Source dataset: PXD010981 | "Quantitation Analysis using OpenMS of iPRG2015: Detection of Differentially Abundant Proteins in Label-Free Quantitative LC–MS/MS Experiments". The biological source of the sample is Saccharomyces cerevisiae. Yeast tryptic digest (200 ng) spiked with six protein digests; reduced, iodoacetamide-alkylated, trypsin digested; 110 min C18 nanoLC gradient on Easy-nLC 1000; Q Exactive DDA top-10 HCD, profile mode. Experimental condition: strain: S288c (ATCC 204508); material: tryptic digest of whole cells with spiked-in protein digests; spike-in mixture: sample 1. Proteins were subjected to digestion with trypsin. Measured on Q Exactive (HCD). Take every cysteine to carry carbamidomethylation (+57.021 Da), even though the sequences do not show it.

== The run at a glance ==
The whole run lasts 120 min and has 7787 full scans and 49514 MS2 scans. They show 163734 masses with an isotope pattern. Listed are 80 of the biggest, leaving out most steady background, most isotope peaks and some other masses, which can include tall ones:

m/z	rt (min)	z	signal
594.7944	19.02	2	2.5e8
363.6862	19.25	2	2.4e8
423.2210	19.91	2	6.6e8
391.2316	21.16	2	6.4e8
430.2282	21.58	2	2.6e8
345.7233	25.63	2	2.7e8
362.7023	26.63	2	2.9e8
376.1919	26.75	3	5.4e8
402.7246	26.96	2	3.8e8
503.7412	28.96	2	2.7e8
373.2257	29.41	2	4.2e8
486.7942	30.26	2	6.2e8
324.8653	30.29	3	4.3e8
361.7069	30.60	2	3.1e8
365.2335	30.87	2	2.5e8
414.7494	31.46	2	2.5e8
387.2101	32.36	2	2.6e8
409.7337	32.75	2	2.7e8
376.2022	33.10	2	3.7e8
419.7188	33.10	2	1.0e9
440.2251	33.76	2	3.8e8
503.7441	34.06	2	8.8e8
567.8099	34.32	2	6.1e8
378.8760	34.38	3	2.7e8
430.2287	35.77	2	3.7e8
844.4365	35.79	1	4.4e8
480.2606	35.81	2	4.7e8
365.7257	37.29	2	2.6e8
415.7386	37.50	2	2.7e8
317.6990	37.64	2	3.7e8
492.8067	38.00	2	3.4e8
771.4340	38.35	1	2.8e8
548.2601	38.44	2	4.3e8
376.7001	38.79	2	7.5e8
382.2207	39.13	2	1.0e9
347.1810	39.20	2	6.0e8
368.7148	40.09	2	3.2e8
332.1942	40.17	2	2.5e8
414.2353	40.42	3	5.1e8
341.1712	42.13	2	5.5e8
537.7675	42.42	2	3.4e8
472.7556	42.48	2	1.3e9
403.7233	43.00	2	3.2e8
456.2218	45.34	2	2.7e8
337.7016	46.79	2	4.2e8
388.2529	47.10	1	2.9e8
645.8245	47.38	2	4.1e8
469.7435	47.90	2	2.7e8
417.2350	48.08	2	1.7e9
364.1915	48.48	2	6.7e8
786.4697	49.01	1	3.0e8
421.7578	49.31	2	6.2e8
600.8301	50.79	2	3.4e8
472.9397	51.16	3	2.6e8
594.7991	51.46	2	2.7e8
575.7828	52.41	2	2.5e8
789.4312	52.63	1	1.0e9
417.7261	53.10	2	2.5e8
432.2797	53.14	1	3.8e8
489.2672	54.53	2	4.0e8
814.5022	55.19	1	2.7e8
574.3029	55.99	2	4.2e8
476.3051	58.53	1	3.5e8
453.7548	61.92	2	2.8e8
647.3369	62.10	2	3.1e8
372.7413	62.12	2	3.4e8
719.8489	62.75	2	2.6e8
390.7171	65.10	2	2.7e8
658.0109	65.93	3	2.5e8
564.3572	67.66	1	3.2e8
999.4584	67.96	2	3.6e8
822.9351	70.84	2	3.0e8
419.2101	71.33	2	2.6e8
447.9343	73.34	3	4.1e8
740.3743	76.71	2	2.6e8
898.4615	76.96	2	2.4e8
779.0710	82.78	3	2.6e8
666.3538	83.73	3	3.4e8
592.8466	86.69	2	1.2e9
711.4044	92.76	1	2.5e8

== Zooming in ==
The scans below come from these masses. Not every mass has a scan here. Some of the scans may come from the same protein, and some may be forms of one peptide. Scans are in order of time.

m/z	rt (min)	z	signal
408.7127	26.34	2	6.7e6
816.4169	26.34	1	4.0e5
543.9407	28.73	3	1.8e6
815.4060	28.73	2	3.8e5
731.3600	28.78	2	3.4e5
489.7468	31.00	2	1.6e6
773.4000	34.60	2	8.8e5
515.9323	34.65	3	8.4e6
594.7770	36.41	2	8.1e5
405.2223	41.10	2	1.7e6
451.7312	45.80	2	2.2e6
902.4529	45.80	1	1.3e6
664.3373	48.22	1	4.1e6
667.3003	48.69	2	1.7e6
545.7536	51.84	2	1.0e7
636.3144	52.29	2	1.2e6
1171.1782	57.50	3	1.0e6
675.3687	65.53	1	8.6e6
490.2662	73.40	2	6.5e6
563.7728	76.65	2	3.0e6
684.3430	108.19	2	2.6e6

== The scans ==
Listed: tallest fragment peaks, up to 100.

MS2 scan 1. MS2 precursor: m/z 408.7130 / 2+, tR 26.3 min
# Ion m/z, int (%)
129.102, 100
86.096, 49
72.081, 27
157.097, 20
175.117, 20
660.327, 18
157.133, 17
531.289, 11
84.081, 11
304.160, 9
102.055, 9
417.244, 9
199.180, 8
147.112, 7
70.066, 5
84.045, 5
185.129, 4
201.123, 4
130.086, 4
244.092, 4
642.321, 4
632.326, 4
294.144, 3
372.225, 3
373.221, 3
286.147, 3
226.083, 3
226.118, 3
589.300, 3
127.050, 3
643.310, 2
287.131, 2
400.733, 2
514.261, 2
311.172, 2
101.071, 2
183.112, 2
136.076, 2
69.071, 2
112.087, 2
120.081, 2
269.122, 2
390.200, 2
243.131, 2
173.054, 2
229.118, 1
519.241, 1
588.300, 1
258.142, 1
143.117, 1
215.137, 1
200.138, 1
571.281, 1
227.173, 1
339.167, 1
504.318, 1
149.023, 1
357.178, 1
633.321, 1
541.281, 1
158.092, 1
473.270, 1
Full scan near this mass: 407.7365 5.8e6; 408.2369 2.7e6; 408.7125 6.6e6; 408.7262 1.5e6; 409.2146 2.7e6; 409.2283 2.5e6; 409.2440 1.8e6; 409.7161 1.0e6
Top hit: GVENIER - confident
From: DNA-directed RNA polymerase II subunit RPB1 (RPO21, P04050)
Fragment ions:
175.117  y1
304.160  y2
417.244  y3
531.289  y4
660.327  y5
157.097  b2
642.321  b6
158.092  y1-17
286.147  y2-18
287.131  y2-17
514.261  y4-17
643.310  y5-17
129.102  a2
258.142  a3
201.123  internal VE-28
215.137  internal IE-28
226.083  internal EN-18
229.118  internal VE
243.131  internal IE
244.092  internal EN
339.167  internal ENI-18
357.178  internal ENI
72.081  immonium V
84.045  immonium E-18
86.096  immonium L/I
102.055  immonium E
112.087  immonium R-17

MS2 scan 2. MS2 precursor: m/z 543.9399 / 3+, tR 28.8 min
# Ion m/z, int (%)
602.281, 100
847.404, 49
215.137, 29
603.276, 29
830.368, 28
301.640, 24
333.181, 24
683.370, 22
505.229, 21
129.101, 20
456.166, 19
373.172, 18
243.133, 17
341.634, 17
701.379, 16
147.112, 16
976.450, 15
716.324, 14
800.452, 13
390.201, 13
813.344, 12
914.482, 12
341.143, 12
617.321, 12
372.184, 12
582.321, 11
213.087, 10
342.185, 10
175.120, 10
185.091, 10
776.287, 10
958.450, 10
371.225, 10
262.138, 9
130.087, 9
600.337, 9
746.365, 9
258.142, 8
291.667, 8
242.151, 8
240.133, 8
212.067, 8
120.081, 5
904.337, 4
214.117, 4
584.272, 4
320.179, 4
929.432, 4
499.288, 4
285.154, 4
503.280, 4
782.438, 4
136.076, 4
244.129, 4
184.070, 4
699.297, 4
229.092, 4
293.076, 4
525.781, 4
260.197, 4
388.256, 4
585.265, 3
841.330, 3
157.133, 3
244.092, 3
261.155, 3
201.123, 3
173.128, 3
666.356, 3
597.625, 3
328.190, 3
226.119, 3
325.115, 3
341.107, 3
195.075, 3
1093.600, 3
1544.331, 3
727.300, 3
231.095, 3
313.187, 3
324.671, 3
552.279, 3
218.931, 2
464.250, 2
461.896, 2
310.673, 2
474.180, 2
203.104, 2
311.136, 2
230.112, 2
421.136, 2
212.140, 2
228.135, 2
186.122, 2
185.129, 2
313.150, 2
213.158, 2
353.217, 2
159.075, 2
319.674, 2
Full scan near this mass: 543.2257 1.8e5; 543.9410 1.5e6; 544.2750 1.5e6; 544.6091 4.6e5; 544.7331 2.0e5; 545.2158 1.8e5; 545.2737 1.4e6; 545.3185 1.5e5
Top hit: KELQTTVNNPDQDK - confident
From: Coatomer subunit beta (SEC26, P41810)
Fragment ions:
147.112  y1
262.138  y2
390.201  y3
505.229  y4
602.281  y5
301.640  y5^2
716.324  y6
830.368  y7
929.432  y8
258.142  b2
371.225  b3
499.288  b4
600.337  b5
701.379  b6
800.452  b7
914.482  b8
129.101  y1-18
130.087  y1-17
244.129  y2-18
372.184  y3-18
373.172  y3-17
584.272  y5-18
699.297  y6-17
813.344  y7-17
240.133  b2-18
353.217  b3-18
582.321  b5-18
291.667  b5-18^2
683.370  b6-18
342.185  b6-18^2
782.438  b7-18
173.128  internal TV-28
185.091  internal PD-28
186.122  internal VN-28
201.123  internal TV
203.104  internal TT
213.087  internal PD
214.117  internal VN
215.137  internal EL-28
229.092  internal NN
230.112  internal QT
242.151  internal LQ
243.133  internal EL
244.092  internal DQ
341.143  internal PDQ

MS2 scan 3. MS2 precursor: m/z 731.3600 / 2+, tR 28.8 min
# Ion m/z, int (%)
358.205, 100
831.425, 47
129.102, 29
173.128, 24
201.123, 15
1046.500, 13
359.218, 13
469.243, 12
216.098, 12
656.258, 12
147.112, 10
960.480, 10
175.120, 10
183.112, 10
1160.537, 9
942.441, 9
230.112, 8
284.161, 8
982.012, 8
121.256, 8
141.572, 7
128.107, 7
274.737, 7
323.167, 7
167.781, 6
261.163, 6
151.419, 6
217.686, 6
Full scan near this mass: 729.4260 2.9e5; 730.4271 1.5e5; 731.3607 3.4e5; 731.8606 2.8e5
Top hit: VTTNSQGSSLEPNK - probable
From: Uncharacterized protein YGR126W (YGR126W, P53274)
Fragment ions:
147.112  y1
358.205  y3
831.425  y8
1046.500  y10
1160.537  y11
201.123  b2
129.102  y1-18
469.243  y4-18
942.441  y9-17
183.112  b2-18
284.161  b3-18
173.128  a2
216.098  internal TN

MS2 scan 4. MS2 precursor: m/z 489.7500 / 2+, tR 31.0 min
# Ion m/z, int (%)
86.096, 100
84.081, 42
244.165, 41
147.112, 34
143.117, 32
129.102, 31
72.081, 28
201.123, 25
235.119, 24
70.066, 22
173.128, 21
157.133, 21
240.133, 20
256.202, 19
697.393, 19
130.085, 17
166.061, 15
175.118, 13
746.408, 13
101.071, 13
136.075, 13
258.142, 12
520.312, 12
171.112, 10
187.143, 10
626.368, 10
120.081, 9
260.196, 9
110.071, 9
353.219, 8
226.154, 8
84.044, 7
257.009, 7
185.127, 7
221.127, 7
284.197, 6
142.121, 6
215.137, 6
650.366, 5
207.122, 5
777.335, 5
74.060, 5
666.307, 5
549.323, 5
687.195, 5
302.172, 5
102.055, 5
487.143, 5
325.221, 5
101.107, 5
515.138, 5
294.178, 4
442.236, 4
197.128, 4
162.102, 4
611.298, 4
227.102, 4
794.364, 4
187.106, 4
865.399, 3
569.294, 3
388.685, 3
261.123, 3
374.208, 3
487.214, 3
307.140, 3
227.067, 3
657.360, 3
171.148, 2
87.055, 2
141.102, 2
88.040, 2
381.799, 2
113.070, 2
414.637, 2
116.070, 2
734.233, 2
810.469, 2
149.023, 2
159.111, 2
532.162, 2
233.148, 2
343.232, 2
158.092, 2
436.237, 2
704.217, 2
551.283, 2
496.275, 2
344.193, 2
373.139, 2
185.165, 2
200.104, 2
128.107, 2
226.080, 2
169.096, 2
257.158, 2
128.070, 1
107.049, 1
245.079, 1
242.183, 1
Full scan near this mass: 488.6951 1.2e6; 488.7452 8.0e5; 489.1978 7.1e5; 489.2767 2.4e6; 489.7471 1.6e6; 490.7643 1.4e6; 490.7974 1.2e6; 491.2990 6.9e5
Top hit: LAQDEQFK - probable
From: Transcription initiation factor TFIID subunit 11 (TAF11, Q04226)
Fragment ions:
147.112  y1
294.178  y2
551.283  y4
666.307  y5
794.364  y6
865.399  y7
185.127  b2
129.102  y1-18
130.085  y1-17
777.335  y6-17
388.685  y6-18^2
157.133  a2
84.044  immonium E-18
84.081  immonium K-17
86.096  immonium L/I
88.040  immonium D
101.071  immonium Q
101.107  immonium K
102.055  immonium E
120.081  immonium F

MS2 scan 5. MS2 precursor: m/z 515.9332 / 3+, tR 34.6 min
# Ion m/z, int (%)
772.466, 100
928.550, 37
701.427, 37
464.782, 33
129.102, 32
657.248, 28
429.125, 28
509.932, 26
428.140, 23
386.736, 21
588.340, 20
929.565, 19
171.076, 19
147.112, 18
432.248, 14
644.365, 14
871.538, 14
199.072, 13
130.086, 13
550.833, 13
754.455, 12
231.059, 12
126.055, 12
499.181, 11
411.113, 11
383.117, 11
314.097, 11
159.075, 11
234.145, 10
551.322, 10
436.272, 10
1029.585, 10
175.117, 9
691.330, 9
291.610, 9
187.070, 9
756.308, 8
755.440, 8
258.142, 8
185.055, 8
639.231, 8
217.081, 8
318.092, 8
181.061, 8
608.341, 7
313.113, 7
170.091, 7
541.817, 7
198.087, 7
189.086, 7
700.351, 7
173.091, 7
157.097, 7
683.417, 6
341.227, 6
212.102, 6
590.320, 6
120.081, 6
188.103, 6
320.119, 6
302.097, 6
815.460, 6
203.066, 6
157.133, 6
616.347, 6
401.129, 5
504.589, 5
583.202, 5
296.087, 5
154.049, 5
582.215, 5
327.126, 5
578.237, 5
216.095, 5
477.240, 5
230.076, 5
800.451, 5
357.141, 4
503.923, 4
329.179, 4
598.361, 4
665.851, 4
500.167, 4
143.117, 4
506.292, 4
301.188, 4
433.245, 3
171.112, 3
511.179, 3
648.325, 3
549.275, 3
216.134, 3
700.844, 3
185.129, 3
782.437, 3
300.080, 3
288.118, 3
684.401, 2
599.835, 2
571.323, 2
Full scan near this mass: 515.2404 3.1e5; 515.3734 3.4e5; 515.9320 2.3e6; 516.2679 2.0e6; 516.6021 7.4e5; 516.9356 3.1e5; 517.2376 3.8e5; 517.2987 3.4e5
Top hit: QSDDATGVAIRPTSK - confident
From: Cell wall protein CWP1 (CWP1, P28319)
Fragment ions:
147.112  y1
234.145  y2
432.248  y4
588.340  y5
701.427  y6
772.466  y7
386.736  y7^2
871.538  y8
436.272  y8^2
928.550  y9
464.782  y9^2
1029.585  y10
550.833  y11^2
608.341  y12^2
665.851  y13^2
216.095  b2
700.351  b14^2
129.102  y1-18
130.086  y1-17
216.134  y2-18
571.323  y5-17
683.417  y6-18
684.401  y6-17
754.455  y7-18
755.440  y7-17
506.292  y10-18^2
541.817  y11-18^2
599.835  y12-17^2
700.844  y14-17^2
198.087  b2-18
199.072  b2-17
313.113  b3-18
314.097  b3-17
428.140  b4-18
429.125  b4-17
499.181  b5-18
500.167  b5-17
657.248  b7-18
756.308  b8-18
549.275  b11-17^2
648.325  b13-17^2
691.330  b14-18^2
188.103  a2
509.932  p-18^3
143.117  internal VA-28
157.097  internal GV
157.133  internal AI-28
159.075  internal TG
171.076  internal TS-18
171.112  internal VA
173.091  internal AT
185.055  internal SD-18
185.129  internal AI
187.070  internal DA
189.086  internal TS
203.066  internal SD
231.059  internal DD
258.142  internal TGV
288.118  internal DAT
300.080  internal SDD-18
302.097  internal DDA
318.092  internal SDD
329.179  internal ATGV
341.227  internal AIR

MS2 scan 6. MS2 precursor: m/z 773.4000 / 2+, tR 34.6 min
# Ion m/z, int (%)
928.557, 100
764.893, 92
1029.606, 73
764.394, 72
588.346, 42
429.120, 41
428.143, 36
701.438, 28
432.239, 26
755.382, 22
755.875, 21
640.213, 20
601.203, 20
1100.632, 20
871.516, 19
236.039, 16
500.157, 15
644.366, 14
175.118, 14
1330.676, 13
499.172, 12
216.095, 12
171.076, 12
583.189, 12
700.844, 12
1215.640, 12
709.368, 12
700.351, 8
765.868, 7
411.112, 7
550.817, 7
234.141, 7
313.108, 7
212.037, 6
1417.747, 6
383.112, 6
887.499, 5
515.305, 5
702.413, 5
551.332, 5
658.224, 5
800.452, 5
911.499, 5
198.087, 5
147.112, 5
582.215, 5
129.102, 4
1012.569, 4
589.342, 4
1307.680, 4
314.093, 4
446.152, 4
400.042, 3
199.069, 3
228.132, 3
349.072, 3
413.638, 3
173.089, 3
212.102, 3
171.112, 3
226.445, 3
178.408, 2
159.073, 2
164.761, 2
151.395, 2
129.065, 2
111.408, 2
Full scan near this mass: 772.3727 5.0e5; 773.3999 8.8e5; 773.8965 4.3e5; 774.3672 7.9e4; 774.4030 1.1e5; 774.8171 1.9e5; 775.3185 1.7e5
The same neutral mass as scan 5, in a different charge state and at about the same time. Shared peaks include that scan's b14^2, y1, y2, y4, y5, y6, y9 and y10.
Top hit: QSDDATGVAIRPTSK - probable
From: Cell wall protein CWP1 (CWP1, P28319)
Fragment ions:
147.112  y1
234.141  y2
432.239  y4
588.346  y5
701.438  y6
928.557  y9
1029.606  y10
515.305  y10^2
1100.632  y11
550.817  y11^2
1330.676  y13
1417.747  y14
709.368  y14^2
216.095  b2
446.152  b4
700.351  b14^2
129.102  y1-18
1012.569  y10-17
700.844  y14-17^2
198.087  b2-18
199.069  b2-17
313.108  b3-18
314.093  b3-17
428.143  b4-18
429.120  b4-17
499.172  b5-18
500.157  b5-17
601.203  b6-17
658.224  b7-17
764.394  p-18^2
764.893  p-17^2
171.112  internal VA
228.132  internal GVA

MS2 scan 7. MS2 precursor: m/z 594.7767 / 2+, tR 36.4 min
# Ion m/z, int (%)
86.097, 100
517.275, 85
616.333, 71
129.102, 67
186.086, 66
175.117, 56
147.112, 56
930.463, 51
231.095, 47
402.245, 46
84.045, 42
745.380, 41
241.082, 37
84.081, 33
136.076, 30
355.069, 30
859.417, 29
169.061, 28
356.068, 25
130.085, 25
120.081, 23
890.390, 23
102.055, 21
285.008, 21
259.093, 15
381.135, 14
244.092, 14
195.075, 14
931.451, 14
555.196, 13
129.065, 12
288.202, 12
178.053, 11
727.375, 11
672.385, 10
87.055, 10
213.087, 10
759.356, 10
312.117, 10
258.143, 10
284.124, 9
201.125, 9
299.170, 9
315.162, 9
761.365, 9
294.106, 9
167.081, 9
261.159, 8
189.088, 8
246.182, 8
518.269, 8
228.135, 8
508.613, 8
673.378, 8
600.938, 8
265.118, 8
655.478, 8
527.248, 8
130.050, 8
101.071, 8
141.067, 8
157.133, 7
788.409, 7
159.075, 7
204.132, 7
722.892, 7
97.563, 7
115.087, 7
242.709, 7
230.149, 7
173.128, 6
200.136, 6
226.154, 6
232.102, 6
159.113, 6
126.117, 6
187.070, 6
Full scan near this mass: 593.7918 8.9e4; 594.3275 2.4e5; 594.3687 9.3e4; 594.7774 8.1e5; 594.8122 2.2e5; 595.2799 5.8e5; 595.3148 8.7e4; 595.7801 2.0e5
Top hit: EEANEVDNLR - confident
From: Actin cytoskeleton-regulatory complex protein END3 (END3, P39013)
Fragment ions:
175.117  y1
288.202  y2
402.245  y3
517.275  y4
616.333  y5
745.380  y6
859.417  y7
930.463  y8
259.093  b2
727.375  y6-18
241.082  b2-18
312.117  b3-18
555.196  b5-18
102.055  a1
231.095  a2
186.086  internal AN
228.135  internal NL
244.092  internal NE
84.045  immonium E-18
86.097  immonium L/I
87.055  immonium N

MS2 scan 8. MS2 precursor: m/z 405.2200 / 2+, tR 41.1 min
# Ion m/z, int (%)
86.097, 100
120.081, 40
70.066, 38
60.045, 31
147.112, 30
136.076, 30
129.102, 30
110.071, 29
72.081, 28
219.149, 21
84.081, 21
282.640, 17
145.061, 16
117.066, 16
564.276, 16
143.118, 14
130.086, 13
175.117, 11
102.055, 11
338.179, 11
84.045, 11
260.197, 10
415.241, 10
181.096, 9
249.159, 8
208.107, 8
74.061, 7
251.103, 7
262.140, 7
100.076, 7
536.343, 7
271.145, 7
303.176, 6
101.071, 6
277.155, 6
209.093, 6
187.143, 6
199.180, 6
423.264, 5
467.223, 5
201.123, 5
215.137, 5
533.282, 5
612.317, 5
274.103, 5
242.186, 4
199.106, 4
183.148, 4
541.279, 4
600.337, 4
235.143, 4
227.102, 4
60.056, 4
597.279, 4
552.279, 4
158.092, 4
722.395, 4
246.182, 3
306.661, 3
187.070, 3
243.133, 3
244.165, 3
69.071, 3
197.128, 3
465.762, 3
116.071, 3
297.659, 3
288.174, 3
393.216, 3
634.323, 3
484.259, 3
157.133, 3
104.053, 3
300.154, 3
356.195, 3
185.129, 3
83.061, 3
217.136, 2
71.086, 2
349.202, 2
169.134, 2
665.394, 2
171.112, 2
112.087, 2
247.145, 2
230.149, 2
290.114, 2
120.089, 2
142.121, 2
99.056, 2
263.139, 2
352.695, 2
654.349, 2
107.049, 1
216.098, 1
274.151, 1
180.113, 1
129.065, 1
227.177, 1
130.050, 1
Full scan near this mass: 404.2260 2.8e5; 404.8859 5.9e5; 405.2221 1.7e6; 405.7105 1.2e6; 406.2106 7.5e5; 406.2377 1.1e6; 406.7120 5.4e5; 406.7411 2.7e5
Top hit: SGELYIK - probable
From: DNA polymerase delta catalytic subunit (POL3, P15436)
Fragment ions:
147.112  y1
260.197  y2
423.264  y3
536.343  y4
145.061  b2
274.103  b3
129.102  y1-18
130.086  y1-17
242.186  y2-18
60.045  a1
117.066  a2
300.154  internal GEL
84.045  immonium E-18
84.081  immonium K-17
86.097  immonium L/I
102.055  immonium E
136.076  immonium Y

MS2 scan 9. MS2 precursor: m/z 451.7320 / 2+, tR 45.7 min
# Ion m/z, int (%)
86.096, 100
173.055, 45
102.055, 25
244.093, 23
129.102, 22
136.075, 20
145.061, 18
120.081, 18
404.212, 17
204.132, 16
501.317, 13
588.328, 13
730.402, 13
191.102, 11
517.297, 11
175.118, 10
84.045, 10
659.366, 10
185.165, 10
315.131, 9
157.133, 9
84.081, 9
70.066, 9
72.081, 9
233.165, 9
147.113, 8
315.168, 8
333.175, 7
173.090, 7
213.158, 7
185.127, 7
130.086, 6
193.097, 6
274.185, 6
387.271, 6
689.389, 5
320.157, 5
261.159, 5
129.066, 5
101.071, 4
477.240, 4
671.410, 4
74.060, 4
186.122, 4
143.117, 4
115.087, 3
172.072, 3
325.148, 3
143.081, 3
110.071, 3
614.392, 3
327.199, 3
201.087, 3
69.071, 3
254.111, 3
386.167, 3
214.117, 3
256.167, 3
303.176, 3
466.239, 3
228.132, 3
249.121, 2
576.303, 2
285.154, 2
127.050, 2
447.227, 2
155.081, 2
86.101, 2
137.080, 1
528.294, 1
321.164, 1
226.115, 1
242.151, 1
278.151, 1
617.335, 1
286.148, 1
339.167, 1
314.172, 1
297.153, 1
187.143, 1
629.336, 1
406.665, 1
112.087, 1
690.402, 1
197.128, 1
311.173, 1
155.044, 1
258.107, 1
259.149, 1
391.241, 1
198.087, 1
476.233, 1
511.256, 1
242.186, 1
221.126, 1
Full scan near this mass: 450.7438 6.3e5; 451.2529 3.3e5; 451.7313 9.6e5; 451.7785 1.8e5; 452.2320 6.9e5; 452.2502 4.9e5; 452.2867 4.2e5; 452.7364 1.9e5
Top hit: (carb)-EAAAIAEGK - probable
From: Large ribosomal subunit protein eL8B (RPL8B, P29453)
Fragment ions:
147.113  y1
204.132  y2
333.175  y3
404.212  y4
517.297  y5
259.149  y5^2
588.328  y6
659.366  y7
730.402  y8
173.055  b1
244.093  b2
315.131  b3
386.167  b4
129.102  y1-18
130.086  y1-17
186.122  y2-18
315.168  y3-18
145.061  a1
115.087  internal AA-28
143.081  internal AA
157.133  internal AI-28
173.090  internal AE-28
185.127  internal AI
201.087  internal AE
214.117  internal AAA
258.107  internal AEG
327.199  internal AAAI
84.045  immonium E-18
84.081  immonium K-17
86.096  immonium L/I
102.055  immonium E

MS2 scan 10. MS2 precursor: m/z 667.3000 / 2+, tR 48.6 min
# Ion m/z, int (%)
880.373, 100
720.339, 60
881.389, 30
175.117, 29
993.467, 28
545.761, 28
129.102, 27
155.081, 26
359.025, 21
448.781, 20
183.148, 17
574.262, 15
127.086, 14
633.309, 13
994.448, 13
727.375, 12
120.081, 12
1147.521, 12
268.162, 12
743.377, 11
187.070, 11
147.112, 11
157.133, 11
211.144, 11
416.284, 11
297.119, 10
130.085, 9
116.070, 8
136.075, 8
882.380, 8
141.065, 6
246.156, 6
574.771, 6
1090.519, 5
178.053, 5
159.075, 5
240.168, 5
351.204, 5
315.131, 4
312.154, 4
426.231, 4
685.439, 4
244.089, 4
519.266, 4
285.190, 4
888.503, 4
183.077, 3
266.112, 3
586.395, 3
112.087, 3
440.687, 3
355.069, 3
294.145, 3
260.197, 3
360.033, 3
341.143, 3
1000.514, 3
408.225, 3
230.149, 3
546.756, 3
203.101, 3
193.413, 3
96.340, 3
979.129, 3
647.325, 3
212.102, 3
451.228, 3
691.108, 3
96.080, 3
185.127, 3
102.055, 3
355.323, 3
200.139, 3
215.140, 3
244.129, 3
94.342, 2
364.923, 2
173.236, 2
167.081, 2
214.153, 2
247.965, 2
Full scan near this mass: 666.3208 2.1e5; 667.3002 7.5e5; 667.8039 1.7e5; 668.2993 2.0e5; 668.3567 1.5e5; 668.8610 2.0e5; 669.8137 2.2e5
Top hit: GEGPLCSNCLAR - confident
From: DNA polymerase delta catalytic subunit (POL3, P15436)
Fragment ions:
175.117  y1
246.156  y2
519.266  y4
633.309  y5
720.339  y6
880.373  y7
440.687  y7^2
993.467  y8
1090.519  y9
545.761  y9^2
1147.521  y10
574.262  y10^2
187.070  b2
244.089  b3
341.143  b4
159.075  a2
127.086  internal GP-28
155.081  internal GP
157.133  internal LA-28
183.148  internal PL-28
185.127  internal LA
211.144  internal PL
268.162  internal GPL
102.055  immonium E
112.087  immonium R-17

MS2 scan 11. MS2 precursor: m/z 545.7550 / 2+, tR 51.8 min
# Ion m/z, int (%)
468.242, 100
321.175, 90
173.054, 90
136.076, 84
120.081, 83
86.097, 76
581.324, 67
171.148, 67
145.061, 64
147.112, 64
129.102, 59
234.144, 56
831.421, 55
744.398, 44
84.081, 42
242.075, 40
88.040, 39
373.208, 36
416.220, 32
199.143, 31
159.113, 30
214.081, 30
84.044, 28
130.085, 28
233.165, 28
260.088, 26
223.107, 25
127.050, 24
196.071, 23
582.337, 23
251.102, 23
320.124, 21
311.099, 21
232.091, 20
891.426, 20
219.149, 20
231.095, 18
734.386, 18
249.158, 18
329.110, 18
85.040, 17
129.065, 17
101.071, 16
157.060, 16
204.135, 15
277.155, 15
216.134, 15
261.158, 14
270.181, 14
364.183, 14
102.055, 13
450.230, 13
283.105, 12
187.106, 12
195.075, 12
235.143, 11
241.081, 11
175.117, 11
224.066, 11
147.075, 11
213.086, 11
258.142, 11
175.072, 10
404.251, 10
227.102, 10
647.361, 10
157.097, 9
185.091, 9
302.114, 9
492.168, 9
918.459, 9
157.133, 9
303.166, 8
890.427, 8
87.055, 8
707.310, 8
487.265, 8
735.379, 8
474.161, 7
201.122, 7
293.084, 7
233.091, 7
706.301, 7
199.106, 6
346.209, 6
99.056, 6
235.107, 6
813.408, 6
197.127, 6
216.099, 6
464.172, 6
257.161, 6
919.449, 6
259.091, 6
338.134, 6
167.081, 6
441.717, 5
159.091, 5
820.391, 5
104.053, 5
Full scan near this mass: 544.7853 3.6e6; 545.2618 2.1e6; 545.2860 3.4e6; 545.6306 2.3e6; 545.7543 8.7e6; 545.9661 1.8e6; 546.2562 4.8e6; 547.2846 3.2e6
Top hit: DGSSYIFSSK - confident
From: Cell wall protein CWP1 (CWP1, P28319)
Fragment ions:
147.112  y1
234.144  y2
321.175  y3
468.242  y4
581.324  y5
744.398  y6
831.421  y7
416.220  y7^2
918.459  y8
173.054  b2
260.088  b3
129.102  y1-18
130.085  y1-17
216.134  y2-18
303.166  y3-18
450.230  y4-18
364.183  y6-17^2
813.408  y7-18
242.075  b3-18
329.110  b4-18
492.168  b5-18
88.040  a1
145.061  a2
232.091  a3
147.075  internal SS-28
157.060  internal SS-18
175.072  internal SS
223.107  internal SY-28
233.091  internal SY-18
233.165  internal IF-28
235.107  internal FS
249.158  internal YI-28
251.102  internal SY
261.158  internal IF
277.155  internal YI
320.124  internal SSY-18
338.134  internal SSY
84.081  immonium K-17
86.097  immonium L/I
120.081  immonium F
136.076  immonium Y

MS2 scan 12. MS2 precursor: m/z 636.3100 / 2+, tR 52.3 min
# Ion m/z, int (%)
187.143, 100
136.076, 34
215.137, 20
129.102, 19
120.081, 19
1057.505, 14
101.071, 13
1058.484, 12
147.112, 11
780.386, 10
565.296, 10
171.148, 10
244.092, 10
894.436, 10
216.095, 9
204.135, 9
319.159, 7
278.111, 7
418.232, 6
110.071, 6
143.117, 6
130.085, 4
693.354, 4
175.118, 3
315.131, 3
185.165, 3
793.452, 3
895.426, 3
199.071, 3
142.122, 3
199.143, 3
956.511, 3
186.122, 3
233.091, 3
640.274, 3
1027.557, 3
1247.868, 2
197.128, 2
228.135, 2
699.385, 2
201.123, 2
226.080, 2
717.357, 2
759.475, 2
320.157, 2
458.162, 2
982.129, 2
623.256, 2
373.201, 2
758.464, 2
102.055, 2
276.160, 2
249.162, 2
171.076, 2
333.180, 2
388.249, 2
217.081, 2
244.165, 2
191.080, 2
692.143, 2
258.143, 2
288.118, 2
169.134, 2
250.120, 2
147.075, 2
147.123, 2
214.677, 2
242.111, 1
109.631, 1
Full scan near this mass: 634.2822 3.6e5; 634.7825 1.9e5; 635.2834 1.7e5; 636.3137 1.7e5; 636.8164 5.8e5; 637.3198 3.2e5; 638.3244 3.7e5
Top hit: TIYNSQFVDGK - probable
From: t-SNARE affecting a late Golgi compartment protein 2 (TLG2, Q08144)
Fragment ions:
147.112  y1
204.135  y2
319.159  y3
418.232  y4
565.296  y5
693.354  y6
780.386  y7
894.436  y8
1057.505  y9
215.137  b2
129.102  y1-18
130.085  y1-17
186.122  y2-18
197.128  b2-18
187.143  a2
216.095  internal SQ
250.120  internal YN-28
278.111  internal YN
101.071  immonium Q
120.081  immonium F
136.076  immonium Y

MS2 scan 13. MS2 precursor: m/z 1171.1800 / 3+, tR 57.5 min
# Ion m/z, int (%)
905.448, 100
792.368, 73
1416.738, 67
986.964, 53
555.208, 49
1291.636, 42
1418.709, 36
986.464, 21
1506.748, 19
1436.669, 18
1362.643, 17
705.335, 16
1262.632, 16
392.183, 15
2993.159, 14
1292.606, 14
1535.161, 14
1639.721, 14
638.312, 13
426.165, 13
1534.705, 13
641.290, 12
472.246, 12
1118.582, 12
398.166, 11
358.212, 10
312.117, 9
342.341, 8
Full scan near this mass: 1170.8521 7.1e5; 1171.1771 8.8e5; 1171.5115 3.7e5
Top hit: EEANEVDNLRDNGQNSSSDSSGSNVLSNEDSIK picked at isotope +1 - unlikely / EEANEVDNLRDN(deam)GQNSSSDSSGSNVLSNEDSIK - unlikely
From: Actin cytoskeleton-regulatory complex protein END3 (END3, P39013), if the peptide is right
Fragment ions (best match):
705.335  y6
792.368  y7
905.448  y8
1118.582  y10
1262.632  y12
1436.669  y14
1362.643  y26^2
1534.705  y15-17
312.117  b3-18
426.165  b4-18
555.208  b5-18

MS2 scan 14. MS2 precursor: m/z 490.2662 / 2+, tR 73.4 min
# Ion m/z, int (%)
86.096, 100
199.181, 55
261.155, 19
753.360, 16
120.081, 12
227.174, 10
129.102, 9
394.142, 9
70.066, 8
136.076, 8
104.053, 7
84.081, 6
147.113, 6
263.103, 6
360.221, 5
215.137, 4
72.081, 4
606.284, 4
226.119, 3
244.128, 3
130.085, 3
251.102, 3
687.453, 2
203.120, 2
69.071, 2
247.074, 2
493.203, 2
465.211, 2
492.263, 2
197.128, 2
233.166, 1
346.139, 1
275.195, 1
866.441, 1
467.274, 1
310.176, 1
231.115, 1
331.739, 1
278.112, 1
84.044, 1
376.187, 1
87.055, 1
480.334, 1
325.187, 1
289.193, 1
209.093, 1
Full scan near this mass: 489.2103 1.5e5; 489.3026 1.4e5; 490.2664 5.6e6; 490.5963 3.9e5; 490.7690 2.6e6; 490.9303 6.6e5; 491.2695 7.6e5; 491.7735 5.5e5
Top hit: LIFDMVNK - possible / LLFDMVNK - possible
From: Actin cytoskeleton-regulatory complex protein END3 (END3, P39013) (or a close relative)
Fragment ions (best match):
147.113  y1
261.155  y2
360.221  y3
606.284  y5
753.360  y6
866.441  y7
227.174  b2
129.102  y1-18
130.085  y1-17
244.128  y2-17
199.181  a2
203.120  internal MV-28
231.115  internal MV
247.074  internal DM
263.103  internal FD
346.139  internal DMV
376.187  internal IFD
394.142  internal FDM
72.081  immonium V
84.081  immonium K-17
86.096  immonium L/I
87.055  immonium N
104.053  immonium M
120.081  immonium F

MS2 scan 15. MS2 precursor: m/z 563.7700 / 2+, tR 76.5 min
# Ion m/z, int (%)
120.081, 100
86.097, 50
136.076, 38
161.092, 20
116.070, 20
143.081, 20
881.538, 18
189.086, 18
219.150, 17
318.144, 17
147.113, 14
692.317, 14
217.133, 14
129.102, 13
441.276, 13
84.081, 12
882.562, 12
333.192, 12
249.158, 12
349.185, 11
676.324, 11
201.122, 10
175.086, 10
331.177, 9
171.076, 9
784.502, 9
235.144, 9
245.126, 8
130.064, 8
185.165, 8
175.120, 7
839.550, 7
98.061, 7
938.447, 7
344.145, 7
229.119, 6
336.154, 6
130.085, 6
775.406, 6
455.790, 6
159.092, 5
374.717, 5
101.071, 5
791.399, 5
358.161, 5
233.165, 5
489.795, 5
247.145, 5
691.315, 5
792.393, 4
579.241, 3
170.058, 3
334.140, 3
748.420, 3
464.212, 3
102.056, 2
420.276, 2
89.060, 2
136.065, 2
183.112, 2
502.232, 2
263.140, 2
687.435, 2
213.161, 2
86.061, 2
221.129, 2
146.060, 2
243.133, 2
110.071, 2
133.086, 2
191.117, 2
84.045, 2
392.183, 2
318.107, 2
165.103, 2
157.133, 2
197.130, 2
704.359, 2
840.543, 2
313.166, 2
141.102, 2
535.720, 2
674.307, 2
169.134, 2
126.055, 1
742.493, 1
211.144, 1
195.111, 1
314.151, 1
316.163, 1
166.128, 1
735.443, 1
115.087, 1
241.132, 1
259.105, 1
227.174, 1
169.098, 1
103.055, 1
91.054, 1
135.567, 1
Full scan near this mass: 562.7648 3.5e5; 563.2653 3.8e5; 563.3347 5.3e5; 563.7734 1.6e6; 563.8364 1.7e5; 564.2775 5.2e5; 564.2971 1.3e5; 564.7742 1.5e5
Top hit: unknown

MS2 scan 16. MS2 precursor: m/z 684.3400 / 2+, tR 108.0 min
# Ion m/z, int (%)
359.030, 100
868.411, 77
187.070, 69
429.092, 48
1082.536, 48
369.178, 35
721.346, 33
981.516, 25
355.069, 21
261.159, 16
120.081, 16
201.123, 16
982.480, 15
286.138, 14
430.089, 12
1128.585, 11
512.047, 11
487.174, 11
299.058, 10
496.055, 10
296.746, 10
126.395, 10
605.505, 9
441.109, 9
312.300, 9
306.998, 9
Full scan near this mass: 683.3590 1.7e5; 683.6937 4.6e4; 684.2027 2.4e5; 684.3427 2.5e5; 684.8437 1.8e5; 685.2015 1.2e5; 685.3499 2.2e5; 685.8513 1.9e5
Top hit: DAVTLFCCLLR - confident
From: DNA-directed RNA polymerase II subunit RPB1 (RPO21, P04050)
Fragment ions:
721.346  y5
868.411  y6
1082.536  y8
187.070  b2
286.138  b3
369.178  b4-18
201.123  internal VT
261.159  internal LF
120.081  immonium F

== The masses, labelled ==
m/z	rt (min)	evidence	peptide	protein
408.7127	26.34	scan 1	GVENIER	RPO21
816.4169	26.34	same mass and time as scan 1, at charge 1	GVENIER	RPO21
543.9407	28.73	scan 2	KELQTTVNNPDQDK	SEC26
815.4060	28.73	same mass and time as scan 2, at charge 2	KELQTTVNNPDQDK	SEC26
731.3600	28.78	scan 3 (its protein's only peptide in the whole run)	VTTNSQGSSLEPNK	YGR126W (rests on one peptide)
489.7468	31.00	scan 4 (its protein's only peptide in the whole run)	LAQDEQFK	TAF11 (rests on one peptide)
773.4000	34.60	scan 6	QSDDATGVAIRPTSK	CWP1
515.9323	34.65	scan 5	QSDDATGVAIRPTSK	CWP1
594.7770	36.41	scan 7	EEANEVDNLR	END3
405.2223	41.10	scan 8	SGELYIK	POL3
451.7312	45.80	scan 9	(carb)-EAAAIAEGK	RPL8B
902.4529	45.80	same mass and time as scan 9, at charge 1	(carb)-EAAAIAEGK	RPL8B
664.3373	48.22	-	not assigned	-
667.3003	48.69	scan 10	GEGPLCSNCLAR	POL3
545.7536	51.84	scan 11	DGSSYIFSSK	CWP1
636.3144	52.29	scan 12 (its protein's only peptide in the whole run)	TIYNSQFVDGK	TLG2 (rests on one peptide)
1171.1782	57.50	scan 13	EEANEVDNLRDNGQNSSSDSSGSNVLSNEDSIK picked at isotope +1 (only a guess)	END3, if the peptide is right
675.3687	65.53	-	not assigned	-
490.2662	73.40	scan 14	LIFDMVNK (I or L uncertain)	END3 (or a close relative)
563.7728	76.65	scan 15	not assigned	-
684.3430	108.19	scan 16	DAVTLFCCLLR	RPO21

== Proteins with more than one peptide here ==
- Scans 1 and 16: 2 peptides of DNA-directed RNA polymerase II subunit RPB1 (RPO21, P04050). These scans cover residues 1013-1023 and 1275-1281 of its 1733 residues.
- Scans 5, 6 and 11: 2 peptides of Cell wall protein CWP1 (CWP1, P28319). These scans cover residues 115-139 of its 239 residues.
- Scans 7 and 14: 2 peptides of Actin cytoskeleton-regulatory complex protein END3 (END3, P39013). These scans cover residues 71-78 and 239-248 of its 349 residues. 1 of the peptides could also come from a close relative. Scan 13 may belong here too.
- Scans 8 and 10: 2 peptides of DNA polymerase delta catalytic subunit (POL3, P15436). These scans cover residues 1019-1037 of its 1097 residues.